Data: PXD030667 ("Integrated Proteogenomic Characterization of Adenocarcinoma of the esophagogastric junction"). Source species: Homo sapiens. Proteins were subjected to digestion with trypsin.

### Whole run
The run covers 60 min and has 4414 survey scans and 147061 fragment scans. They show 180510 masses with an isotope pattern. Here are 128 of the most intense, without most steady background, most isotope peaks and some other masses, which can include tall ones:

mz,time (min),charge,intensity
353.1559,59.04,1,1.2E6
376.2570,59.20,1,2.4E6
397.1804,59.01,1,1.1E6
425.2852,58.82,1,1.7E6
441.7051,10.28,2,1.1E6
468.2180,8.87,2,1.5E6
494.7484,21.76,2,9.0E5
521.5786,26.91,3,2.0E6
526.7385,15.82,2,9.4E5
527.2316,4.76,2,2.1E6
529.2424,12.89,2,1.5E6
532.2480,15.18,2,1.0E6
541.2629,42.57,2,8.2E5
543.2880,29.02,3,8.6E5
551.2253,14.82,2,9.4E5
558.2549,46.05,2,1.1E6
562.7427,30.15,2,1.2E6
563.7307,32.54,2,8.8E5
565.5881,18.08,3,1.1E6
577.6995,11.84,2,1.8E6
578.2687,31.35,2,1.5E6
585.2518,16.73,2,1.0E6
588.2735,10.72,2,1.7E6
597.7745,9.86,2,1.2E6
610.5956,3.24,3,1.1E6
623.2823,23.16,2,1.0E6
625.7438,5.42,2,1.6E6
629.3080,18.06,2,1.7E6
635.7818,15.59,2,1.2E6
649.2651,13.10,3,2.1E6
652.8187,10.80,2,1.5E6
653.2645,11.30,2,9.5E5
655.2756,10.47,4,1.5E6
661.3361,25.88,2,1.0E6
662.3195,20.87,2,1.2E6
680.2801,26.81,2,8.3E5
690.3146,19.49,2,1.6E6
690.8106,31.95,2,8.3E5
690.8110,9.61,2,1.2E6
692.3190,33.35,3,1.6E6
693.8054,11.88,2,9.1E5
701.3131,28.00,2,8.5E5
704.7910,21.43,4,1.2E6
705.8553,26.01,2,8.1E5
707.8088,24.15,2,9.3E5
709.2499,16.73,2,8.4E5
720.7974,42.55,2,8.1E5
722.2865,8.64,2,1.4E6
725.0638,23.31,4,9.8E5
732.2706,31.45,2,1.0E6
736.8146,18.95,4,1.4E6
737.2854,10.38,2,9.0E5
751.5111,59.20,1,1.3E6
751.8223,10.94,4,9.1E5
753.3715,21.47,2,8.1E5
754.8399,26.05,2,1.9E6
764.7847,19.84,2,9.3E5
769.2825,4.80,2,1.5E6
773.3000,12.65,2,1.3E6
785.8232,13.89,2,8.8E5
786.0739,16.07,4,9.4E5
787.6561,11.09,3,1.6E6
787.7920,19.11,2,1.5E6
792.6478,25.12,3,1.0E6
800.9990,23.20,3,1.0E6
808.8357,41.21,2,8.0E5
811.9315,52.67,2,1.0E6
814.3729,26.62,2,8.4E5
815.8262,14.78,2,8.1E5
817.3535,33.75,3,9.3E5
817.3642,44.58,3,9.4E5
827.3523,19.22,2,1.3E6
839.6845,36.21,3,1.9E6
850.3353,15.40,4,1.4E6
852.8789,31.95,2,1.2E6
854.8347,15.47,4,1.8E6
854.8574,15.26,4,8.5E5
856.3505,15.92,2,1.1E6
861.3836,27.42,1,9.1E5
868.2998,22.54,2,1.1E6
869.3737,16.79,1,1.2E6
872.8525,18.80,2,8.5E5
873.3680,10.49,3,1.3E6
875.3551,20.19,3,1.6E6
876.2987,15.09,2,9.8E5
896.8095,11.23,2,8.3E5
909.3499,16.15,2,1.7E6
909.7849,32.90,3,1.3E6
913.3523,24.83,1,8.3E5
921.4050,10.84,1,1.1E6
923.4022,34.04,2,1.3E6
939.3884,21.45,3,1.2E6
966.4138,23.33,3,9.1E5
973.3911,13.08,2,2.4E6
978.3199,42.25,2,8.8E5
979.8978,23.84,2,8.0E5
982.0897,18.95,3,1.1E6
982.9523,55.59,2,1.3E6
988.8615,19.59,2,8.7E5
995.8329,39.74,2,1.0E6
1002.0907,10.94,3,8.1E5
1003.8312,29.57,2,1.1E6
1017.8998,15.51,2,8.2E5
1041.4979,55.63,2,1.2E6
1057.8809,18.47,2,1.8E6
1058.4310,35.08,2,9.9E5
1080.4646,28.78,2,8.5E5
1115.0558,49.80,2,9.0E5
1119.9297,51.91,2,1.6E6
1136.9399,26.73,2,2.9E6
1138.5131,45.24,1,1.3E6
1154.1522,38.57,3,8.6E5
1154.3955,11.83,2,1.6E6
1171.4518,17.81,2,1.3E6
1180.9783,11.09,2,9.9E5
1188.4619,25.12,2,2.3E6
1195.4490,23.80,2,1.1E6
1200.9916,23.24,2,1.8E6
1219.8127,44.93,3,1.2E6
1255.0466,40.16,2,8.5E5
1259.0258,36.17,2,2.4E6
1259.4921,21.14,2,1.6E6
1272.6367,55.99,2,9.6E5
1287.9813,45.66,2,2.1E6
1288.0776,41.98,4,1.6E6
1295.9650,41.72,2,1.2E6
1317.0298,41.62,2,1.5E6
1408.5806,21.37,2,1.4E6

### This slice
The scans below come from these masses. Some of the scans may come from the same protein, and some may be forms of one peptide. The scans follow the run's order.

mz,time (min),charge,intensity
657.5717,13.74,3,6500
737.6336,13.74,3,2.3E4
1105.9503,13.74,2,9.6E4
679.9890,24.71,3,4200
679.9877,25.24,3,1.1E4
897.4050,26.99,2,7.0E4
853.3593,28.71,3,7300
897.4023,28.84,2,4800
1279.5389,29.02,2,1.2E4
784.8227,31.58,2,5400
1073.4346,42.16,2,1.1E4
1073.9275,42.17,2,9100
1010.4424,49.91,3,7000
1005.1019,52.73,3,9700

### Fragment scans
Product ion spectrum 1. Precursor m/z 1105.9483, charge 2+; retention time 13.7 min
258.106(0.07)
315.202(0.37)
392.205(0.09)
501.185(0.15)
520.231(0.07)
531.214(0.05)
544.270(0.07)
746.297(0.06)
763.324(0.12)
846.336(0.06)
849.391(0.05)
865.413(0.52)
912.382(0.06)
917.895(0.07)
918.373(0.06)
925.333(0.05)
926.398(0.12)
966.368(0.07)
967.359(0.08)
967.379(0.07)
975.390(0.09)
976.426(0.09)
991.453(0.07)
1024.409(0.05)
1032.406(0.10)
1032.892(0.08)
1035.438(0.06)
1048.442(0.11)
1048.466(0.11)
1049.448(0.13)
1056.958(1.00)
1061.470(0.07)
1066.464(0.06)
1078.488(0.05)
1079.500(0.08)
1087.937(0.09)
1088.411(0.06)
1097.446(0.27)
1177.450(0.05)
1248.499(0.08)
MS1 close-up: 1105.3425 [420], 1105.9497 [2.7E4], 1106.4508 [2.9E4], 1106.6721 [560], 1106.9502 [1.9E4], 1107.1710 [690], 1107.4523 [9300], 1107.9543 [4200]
What each peak is: {"315.202": "y3", "544.270": "y5", "865.413": "y8", "1032.406": "y9", "846.336": "y16++", "1024.409": "y19++", "520.231": "b4", "763.324": "b6", "1035.438": "b9", "1032.892": "b19++", "991.453": "y10-H3PO4", "1078.488": "y11-H3PO4", "966.368": "y18-NH3++", "746.297": "b6-NH3", "1248.499": "b12-H3PO4", "1056.958": "prec-H3PO4++", "1097.446": "prec-NH3++", "258.106": "int QE"}
Best match: YVQEQDSGQSGS[Phospho]PSHNDPAK [0.98]
Protein: Nuclear factor 1 B-type (NFIB, O00712)

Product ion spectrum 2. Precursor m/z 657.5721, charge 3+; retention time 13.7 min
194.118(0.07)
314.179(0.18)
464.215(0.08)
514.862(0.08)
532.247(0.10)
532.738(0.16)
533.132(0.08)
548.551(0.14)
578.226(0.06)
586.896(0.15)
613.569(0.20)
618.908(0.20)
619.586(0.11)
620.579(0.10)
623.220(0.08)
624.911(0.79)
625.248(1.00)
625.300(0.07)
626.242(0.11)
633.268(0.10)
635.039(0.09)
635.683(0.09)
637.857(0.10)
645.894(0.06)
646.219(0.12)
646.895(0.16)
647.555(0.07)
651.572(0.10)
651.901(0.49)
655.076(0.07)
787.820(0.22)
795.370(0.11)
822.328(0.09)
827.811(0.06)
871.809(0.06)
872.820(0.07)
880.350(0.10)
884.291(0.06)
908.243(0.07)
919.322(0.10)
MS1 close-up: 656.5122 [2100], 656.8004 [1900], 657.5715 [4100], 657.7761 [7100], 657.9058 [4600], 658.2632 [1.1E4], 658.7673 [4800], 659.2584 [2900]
What each peak is: {"795.370": "y6", "532.247": "y8++", "633.268": "y10++", "787.820": "y13++", "908.243": "b8", "884.291": "b14++", "314.179": "y3-H2O", "822.328": "y14-H3PO4++", "624.911": "prec-H3PO4+++", "651.572": "prec-H2O+++", "651.901": "prec-NH3+++", "625.248": "prec-H3PO4+++ isotope"}
Best match: NDS[Phospho]GDHSDHMHYYQGK [0.85]
Protein: RNA-binding protein 6 (RBM6, P78332)

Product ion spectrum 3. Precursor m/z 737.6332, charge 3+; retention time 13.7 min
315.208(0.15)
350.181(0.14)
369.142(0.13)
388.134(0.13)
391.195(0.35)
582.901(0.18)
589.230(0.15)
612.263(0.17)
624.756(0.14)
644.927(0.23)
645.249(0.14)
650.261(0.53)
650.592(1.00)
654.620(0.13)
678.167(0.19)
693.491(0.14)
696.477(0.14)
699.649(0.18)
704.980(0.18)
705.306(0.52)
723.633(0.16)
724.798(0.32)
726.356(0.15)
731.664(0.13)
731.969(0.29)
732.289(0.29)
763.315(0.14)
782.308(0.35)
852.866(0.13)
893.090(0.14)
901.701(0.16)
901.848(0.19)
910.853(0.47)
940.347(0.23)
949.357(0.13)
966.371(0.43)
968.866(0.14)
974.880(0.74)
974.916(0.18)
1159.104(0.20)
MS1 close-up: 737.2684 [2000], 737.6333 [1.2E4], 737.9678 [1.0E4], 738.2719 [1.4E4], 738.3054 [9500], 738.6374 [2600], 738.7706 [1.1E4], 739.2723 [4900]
What each peak is: {"315.208": "y3", "724.798": "y14++", "782.308": "y15++", "910.853": "y17++", "974.880": "y18++", "650.261": "y18+++", "391.195": "b3", "763.315": "b6", "901.848": "y17-H2O++", "966.371": "y18-NH3++", "940.347": "b17-NH3++", "704.980": "prec-H3PO4+++", "731.969": "prec-NH3+++", "650.592": "y18+++ isotope"}
Best match: YVQEQDSGQSGS[Phospho]PSHNDPAK [0.30] / YVQEQDSGQSGSPS[Phospho]HNDPAK [0.20] / YVQEQDSGQS[Phospho]GSPSHNDPAK [0.05]
Protein: Nuclear factor 1 B-type (NFIB, O00712), if the peptide is right

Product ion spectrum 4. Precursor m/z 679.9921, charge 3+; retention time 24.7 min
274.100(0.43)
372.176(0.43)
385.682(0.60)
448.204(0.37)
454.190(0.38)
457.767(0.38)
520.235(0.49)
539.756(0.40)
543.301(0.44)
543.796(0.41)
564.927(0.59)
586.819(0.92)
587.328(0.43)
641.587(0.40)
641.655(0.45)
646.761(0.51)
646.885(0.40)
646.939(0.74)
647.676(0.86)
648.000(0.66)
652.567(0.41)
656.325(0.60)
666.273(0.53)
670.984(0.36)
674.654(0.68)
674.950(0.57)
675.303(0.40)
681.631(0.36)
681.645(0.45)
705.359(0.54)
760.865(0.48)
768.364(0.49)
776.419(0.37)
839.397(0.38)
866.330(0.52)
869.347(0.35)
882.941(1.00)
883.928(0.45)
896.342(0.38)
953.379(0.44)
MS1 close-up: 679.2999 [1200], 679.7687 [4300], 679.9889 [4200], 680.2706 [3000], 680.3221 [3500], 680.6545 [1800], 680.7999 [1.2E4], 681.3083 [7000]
What each peak is: {"866.330": "y7", "953.379": "y8", "543.301": "b10++", "586.819": "b11++", "768.364": "y7-H3PO4"}
Best match: KPEKPLFSSASPQDSS[Phospho]PR [0.35] / KPEKPLFSSASPQDS[Phospho]SPR [0.25]
Protein: Nuclear factor 1 B-type (NFIB, O00712), if the peptide is right

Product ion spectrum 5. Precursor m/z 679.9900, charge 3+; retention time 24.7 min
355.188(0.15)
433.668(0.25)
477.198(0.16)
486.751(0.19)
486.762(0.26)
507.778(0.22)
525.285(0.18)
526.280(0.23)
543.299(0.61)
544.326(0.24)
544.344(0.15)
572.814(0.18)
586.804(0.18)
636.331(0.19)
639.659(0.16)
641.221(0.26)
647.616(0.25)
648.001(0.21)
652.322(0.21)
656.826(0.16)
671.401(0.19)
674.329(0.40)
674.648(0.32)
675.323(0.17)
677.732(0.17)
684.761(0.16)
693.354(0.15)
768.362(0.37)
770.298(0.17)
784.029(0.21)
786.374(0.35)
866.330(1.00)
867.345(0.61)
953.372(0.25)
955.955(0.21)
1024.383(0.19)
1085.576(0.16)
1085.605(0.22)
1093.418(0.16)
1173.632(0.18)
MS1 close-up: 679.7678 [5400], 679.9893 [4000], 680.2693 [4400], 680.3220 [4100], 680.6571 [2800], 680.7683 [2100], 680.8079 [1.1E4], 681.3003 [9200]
What each peak is: {"641.221": "y5", "866.330": "y7", "433.668": "y7++", "953.372": "y8", "1024.383": "y9", "355.188": "b3", "507.778": "b9++", "1085.605": "b10", "543.299": "b10++", "586.804": "b11++", "768.362": "y7-H3PO4", "1093.418": "y10-H2O"}
Best match: KPEKPLFSSASPQDSS[Phospho]PR [0.45] / KPEKPLFSSASPQDS[Phospho]SPR [0.15]
Protein: Nuclear factor 1 B-type (NFIB, O00712), if the peptide is right

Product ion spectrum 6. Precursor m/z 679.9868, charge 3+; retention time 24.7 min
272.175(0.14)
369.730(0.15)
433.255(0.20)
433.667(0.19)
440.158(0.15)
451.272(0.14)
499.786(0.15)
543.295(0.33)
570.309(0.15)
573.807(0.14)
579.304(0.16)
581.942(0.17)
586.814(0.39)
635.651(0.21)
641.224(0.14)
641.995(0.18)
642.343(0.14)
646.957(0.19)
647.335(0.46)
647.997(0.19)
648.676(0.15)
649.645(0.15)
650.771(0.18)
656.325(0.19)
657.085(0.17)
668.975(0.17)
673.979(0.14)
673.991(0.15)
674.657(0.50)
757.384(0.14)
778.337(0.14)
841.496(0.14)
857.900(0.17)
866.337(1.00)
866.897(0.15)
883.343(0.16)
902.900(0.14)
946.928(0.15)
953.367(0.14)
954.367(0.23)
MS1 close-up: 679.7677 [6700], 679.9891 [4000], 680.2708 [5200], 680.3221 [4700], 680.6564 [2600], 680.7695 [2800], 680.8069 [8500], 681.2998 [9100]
What each peak is: {"272.175": "y2", "641.224": "y5", "866.337": "y7", "433.667": "y7++", "953.367": "y8", "778.337": "y14++", "543.295": "b10++", "586.814": "b11++", "857.900": "y16-H3PO4++", "946.928": "y17-NH3++", "647.335": "prec-H3PO4+++", "673.991": "prec-H2O+++"}
Best match: KPEKPLFSSASPQDSS[Phospho]PR [0.80] / KPEKPLFSSASPQDS[Phospho]SPR [0.10]
Protein: Nuclear factor 1 B-type (NFIB, O00712)

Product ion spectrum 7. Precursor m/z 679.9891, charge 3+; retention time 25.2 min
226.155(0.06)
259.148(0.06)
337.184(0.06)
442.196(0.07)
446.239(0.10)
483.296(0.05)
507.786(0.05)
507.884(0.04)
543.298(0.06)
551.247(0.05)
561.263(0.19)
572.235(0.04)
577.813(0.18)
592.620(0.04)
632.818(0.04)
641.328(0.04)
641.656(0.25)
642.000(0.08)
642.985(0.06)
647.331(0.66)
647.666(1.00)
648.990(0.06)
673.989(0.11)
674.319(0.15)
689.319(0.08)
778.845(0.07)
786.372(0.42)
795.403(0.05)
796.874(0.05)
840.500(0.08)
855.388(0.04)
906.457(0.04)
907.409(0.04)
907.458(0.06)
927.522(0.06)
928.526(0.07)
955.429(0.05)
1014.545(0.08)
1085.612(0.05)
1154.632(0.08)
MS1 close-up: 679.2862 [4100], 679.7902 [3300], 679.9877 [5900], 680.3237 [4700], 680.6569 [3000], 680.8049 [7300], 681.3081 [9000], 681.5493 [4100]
What each peak is: {"446.239": "y4", "561.263": "y5", "689.319": "y6", "786.372": "y7", "955.429": "y17++", "226.155": "b2", "483.296": "b4", "840.500": "b7", "927.522": "b8", "1014.545": "b9", "507.786": "b9++", "1085.612": "b10", "543.298": "b10++", "796.874": "b14++", "855.388": "y8-H3PO4", "906.457": "y17-H3PO4++", "337.184": "b3-H2O", "1154.632": "b11-H3PO4", "577.813": "b11-H3PO4++", "647.331": "prec-H3PO4+++", "673.989": "prec-H2O+++", "674.319": "prec-NH3+++", "647.666": "prec-H3PO4+++ isotope"}
Best match: KPEKPLFSSAS[Phospho]PQDSSPR [0.99]
Protein: Nuclear factor 1 B-type (NFIB, O00712)

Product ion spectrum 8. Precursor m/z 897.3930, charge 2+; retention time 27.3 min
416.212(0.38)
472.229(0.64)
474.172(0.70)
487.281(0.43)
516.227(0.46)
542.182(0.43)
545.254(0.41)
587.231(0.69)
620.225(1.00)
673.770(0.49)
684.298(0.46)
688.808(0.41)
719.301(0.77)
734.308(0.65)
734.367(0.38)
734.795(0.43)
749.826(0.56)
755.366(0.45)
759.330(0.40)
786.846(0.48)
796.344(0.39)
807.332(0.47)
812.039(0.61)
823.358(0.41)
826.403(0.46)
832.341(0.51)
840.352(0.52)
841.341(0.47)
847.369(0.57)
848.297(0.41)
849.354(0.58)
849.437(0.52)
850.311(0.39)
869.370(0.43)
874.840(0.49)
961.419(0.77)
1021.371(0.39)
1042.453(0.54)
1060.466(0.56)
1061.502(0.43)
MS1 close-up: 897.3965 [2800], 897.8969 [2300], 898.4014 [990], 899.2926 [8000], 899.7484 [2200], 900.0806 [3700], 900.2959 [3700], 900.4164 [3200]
What each peak is: {"587.231": "y5", "734.308": "y6", "516.227": "b4", "961.419": "b9", "1060.466": "b10", "1042.453": "b10-H2O"}
Best match: KEEEPSSSSVFNQNDP [0.80]
Protein: Amine oxidase [copper-containing] 3 (AOC3, Q16853), if the peptide is right

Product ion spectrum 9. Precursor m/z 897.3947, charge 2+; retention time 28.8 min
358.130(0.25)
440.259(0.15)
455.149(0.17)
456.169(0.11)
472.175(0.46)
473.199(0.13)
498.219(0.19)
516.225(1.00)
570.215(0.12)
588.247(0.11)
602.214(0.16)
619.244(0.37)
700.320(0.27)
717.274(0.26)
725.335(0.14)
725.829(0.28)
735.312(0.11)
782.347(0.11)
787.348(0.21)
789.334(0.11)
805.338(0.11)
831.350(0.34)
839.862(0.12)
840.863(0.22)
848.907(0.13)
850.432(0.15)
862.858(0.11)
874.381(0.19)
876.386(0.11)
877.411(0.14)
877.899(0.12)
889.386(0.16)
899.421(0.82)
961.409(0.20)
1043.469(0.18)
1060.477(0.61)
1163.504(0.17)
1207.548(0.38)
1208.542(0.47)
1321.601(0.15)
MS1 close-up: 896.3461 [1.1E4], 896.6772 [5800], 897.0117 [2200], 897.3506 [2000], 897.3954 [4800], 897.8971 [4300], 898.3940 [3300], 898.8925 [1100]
What each peak is: {"473.199": "y4", "516.225": "b4", "700.320": "b6", "787.348": "b7", "874.381": "b8", "961.409": "b9", "1060.477": "b10", "1207.548": "b11", "1321.601": "b12", "725.335": "b13++", "782.347": "b14++", "839.862": "b15++", "456.169": "y4-NH3", "570.215": "y5-NH3", "717.274": "y6-NH3", "1163.504": "y11-H2O", "498.219": "b4-H2O", "831.350": "b15-NH3++", "472.175": "int NQND", "1208.542": "b11 isotope"}
Best match: KEEEPSSSSVFNQNDP [0.99]
Protein: Amine oxidase [copper-containing] 3 (AOC3, Q16853)

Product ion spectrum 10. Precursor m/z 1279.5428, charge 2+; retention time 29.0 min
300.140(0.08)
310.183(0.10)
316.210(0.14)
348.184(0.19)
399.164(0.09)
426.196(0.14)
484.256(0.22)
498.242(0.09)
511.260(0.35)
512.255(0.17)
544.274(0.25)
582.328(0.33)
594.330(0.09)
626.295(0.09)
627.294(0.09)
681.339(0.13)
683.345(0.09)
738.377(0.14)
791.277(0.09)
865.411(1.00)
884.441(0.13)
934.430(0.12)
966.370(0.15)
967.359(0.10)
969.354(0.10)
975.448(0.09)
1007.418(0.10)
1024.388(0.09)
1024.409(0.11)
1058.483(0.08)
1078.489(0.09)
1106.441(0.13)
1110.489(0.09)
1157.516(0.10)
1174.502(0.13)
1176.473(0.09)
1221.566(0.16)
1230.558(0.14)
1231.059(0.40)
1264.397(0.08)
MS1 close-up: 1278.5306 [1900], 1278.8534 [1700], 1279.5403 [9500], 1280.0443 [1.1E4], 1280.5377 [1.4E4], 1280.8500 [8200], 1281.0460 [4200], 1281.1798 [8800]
Compared with scan 1, this peptide measures about 347.19 Da heavier. Shared peaks include that scan's y5, y8 and y19++. Shifted by that mass: that scan's b6 to 1110.489 (b9 here).
What each peak is: {"544.274": "y5", "681.339": "y6", "865.411": "y8", "1176.473": "y11", "1024.409": "y19++", "511.260": "b4", "738.377": "b6", "1110.489": "b9", "934.430": "y9-H3PO4", "1078.489": "y11-H3PO4", "966.370": "y18-NH3++", "975.448": "y19-H3PO4++", "1157.516": "b22-H3PO4++", "1230.558": "prec-H3PO4++", "1231.059": "prec-H3PO4++ isotope"}
Best match: LAYYVQEQDSGQSGS[Phospho]PSHNDPAK [0.85]
Protein: Nuclear factor 1 B-type (NFIB, O00712)

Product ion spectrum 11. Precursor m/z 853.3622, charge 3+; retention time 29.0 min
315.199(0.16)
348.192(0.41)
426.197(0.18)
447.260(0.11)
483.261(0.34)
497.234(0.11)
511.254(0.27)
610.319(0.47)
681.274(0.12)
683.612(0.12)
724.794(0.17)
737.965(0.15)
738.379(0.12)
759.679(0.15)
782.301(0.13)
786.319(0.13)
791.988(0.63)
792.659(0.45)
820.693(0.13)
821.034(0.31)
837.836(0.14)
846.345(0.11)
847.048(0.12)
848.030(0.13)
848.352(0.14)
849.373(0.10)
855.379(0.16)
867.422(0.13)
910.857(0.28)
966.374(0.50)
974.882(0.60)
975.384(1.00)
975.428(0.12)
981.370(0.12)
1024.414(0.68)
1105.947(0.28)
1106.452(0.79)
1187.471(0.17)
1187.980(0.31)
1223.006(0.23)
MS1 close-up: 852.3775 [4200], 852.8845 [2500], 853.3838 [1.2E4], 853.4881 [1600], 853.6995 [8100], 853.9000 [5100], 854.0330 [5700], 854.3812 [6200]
What each peak is: {"315.199": "y3", "681.274": "y13++", "724.794": "y14++", "782.301": "y15++", "846.345": "y16++", "910.857": "y17++", "974.882": "y18++", "1024.414": "y19++", "1105.947": "y20++", "1187.471": "y21++", "791.988": "y21+++", "1223.006": "y22++", "348.192": "b3", "511.254": "b4", "610.319": "b5", "738.379": "b6", "867.422": "b7", "837.836": "y16-NH3++", "966.374": "y18-NH3++", "975.428": "y19-H3PO4++", "483.261": "a4", "820.693": "prec-H3PO4+++", "426.197": "int YYV", "497.234": "int AYYV", "821.034": "prec-H3PO4+++ isotope", "975.384": "y18++ isotope", "1187.980": "y21++ isotope"}
Best match: LAYYVQEQDSGQSGS[Phospho]PSHNDPAK [0.50] / LAYYVQEQDSGQSGSPS[Phospho]HNDPAK [0.40] / LAYYVQEQDSGQS[Phospho]GSPSHNDPAK [0.10]
Protein: Nuclear factor 1 B-type (NFIB, O00712)

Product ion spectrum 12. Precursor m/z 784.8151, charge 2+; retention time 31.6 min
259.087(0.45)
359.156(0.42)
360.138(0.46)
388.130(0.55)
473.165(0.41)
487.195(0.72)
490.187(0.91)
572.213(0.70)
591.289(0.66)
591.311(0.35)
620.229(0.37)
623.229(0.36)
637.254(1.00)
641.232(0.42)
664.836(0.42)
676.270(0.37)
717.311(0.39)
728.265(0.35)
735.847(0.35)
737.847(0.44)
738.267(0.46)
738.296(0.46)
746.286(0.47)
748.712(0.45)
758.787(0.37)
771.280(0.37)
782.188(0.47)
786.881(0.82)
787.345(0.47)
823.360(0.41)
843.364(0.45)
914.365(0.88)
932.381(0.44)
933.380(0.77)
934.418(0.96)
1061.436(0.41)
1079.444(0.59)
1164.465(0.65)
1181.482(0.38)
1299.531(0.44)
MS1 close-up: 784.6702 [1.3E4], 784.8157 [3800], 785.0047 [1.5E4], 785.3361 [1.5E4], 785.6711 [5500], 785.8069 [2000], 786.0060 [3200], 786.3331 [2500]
What each peak is: {"490.187": "y4", "637.254": "y5", "823.360": "y7", "1181.482": "y11", "259.087": "b2", "388.130": "b3", "572.213": "b5", "746.286": "b7", "932.381": "b9", "1079.444": "b10", "473.165": "y4-NH3", "620.229": "y5-NH3", "1164.465": "y11-NH3", "641.232": "b6-H2O", "728.265": "b7-H2O", "914.365": "b9-H2O", "1061.436": "b10-H2O", "360.138": "a3", "359.156": "int PSSS"}
Best match: EEEPSSSSVFNQND [0.85]
Protein: Amine oxidase [copper-containing] 3 (AOC3, Q16853)

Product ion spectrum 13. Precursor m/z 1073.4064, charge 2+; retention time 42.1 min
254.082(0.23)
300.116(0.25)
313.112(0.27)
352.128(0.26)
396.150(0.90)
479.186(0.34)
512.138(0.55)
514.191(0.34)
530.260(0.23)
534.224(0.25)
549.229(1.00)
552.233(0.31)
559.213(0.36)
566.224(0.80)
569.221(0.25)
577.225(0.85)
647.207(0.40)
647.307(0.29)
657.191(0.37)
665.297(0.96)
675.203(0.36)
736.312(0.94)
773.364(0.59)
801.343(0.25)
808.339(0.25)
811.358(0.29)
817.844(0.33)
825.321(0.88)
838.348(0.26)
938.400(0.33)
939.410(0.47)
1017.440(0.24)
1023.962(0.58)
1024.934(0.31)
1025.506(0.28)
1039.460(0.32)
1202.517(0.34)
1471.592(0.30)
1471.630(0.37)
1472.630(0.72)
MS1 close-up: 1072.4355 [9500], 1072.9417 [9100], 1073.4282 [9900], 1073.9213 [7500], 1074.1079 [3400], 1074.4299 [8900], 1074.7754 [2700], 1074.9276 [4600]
What each peak is: {"479.186": "y4", "566.224": "y5", "665.297": "y6", "825.321": "y7", "938.400": "y8", "1039.460": "y9", "1202.517": "y10", "1471.630": "y13", "736.312": "y13++", "817.844": "y14++", "512.138": "b4", "675.203": "b5", "300.116": "b3-H3PO4", "577.225": "b5-H3PO4", "657.191": "b5-H2O", "647.207": "a5", "647.307": "int PGDYTL"}
Best match: ES[Phospho]TNYPGDYTLC[Carbamidomethyl]VSC[Carbamidomethyl]DGK [0.65] / EST[Phospho]NYPGDYTLC[Carbamidomethyl]VSC[Carbamidomethyl]DGK [0.35]
Protein: Tyrosine-protein kinase CSK (CSK, P41240)

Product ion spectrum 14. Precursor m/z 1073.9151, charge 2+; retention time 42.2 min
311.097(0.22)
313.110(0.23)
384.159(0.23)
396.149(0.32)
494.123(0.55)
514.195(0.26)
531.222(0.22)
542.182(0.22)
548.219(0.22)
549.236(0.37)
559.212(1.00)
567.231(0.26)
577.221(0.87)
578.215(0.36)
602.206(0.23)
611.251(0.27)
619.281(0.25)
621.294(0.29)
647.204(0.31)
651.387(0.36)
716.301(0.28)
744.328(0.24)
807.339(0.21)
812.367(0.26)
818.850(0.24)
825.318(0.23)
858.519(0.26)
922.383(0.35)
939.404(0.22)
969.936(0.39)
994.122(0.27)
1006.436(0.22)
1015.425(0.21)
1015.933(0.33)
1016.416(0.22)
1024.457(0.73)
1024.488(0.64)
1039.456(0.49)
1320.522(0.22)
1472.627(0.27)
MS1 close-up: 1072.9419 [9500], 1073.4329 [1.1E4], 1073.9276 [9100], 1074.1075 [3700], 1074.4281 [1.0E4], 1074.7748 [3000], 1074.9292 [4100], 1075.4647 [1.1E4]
What each peak is: {"825.318": "y7", "1039.456": "y9", "548.219": "y5-H2O", "494.123": "b4-H2O", "577.221": "b5-H3PO4"}
Best match: ES[Phospho]TNYPGDYTLC[Carbamidomethyl]VSC[Carbamidomethyl]DGK picked at isotope +1 [0.45] / EST[Phospho]NYPGDYTLC[Carbamidomethyl]VSC[Carbamidomethyl]DGK picked at isotope +1 [0.10] / ESTNYPGDY[Phospho]TLC[Carbamidomethyl]VSC[Carbamidomethyl]DGK picked at isotope +1 [0.05]
Protein: Tyrosine-protein kinase CSK (CSK, P41240), if the peptide is right

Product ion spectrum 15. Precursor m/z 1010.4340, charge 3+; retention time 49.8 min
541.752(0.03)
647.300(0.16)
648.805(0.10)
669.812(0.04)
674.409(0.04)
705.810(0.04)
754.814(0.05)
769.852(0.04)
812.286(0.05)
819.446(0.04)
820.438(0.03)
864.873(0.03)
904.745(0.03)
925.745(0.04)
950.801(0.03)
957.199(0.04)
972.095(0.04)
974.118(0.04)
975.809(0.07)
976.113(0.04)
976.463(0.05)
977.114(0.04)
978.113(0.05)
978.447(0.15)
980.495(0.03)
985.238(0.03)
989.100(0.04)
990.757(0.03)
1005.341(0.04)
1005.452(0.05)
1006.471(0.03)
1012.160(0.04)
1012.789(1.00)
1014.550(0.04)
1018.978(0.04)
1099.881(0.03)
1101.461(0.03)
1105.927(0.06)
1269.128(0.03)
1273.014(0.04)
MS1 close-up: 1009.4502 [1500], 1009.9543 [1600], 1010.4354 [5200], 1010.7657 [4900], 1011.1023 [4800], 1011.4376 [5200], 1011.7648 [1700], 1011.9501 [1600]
What each peak is: {"819.446": "y7", "647.300": "y11++", "754.814": "b13++", "1105.927": "b19++", "705.810": "b13-H3PO4++", "989.100": "prec-CH4SO+++"}
Best match: VGHM[Oxidation]S[Phospho]SVELDDELLDPDM[Oxidation]DPPHPFPK [0.30] / VGHM[Oxidation]SS[Phospho]VELDDELLDPDM[Oxidation]DPPHPFPK [0.30]
Protein: H(+)/Cl(-) exchange transporter 7 (CLCN7, P51798), if the peptide is right

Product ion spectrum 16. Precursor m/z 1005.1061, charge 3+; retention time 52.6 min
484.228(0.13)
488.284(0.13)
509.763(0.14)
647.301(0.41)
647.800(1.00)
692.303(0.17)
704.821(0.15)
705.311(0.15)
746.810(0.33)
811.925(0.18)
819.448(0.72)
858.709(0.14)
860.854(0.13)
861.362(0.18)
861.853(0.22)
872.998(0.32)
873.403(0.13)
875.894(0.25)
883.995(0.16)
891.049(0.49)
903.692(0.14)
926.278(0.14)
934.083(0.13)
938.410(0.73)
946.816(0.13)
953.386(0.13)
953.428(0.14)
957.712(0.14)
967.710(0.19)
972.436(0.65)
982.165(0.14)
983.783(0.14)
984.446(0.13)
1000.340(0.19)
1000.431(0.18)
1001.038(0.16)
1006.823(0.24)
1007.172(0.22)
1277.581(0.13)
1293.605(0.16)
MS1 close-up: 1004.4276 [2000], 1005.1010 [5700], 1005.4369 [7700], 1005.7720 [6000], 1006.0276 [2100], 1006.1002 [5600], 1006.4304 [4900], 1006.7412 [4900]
What each peak is: {"488.284": "y4", "819.448": "y7", "1293.605": "y11", "647.301": "y11++", "704.821": "y12++", "746.810": "b13++", "860.854": "b15++", "873.403": "y15-H2O++", "972.436": "prec-H3PO4+++", "861.362": "b15++ isotope"}
Best match: VGHMS[Phospho]SVELDDELLDPDM[Oxidation]DPPHPFPK [0.35] / VGHMSS[Phospho]VELDDELLDPDM[Oxidation]DPPHPFPK [0.25]
Protein: H(+)/Cl(-) exchange transporter 7 (CLCN7, P51798), if the peptide is right

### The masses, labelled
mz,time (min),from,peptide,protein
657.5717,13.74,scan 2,NDS[Phospho]GDHSDHMHYYQGK,RBM6
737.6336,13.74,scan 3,YVQEQDSGQSGS[Phospho]PSHNDPAK (only a guess),"NFIB, if the peptide is right"
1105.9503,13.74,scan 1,YVQEQDSGQSGS[Phospho]PSHNDPAK,NFIB
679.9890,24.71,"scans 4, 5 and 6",KPEKPLFSSASPQDSS[Phospho]PR (site uncertain),NFIB
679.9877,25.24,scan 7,KPEKPLFSSAS[Phospho]PQDSSPR,NFIB
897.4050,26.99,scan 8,KEEEPSSSSVFNQNDP (uncertain),"AOC3, if the peptide is right"
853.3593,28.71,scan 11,LAYYVQEQDSGQSGS[Phospho]PSHNDPAK (site uncertain),NFIB
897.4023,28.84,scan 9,KEEEPSSSSVFNQNDP,AOC3
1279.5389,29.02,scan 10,LAYYVQEQDSGQSGS[Phospho]PSHNDPAK,NFIB
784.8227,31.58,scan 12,EEEPSSSSVFNQND,AOC3
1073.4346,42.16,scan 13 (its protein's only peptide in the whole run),ES[Phospho]TNYPGDYTLC[Carbamidomethyl]VSC[Carbamidomethyl]DGK (site uncertain),CSK (rests on one peptide)
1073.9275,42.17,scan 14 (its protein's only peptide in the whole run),ES[Phospho]TNYPGDYTLC[Carbamidomethyl]VSC[Carbamidomethyl]DGK picked at isotope +1 (only a guess),"CSK, if the peptide is right (rests on one peptide)"
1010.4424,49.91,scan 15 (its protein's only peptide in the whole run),VGHM[Oxidation]S[Phospho]SVELDDELLDPDM[Oxidation]DPPHPFPK (only a guess),"CLCN7, if the peptide is right (rests on one peptide)"
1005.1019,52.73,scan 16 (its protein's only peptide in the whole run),VGHMS[Phospho]SVELDDELLDPDM[Oxidation]DPPHPFPK (only a guess),"CLCN7, if the peptide is right (rests on one peptide)"

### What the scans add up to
- Scans 1, 6, 7, 10 and 11: 3 peptides of Nuclear factor 1 B-type (NFIB, O00712). These scans cover residues 180-202 and 318-335 of its 420 residues. Scans 3, 4 and 5 may belong here too.
- Scans 9 and 12: 2 peptides of Amine oxidase [copper-containing] 3 (AOC3, Q16853). These scans cover residues 638-653 of its 763 residues. Scan 8 may belong here too.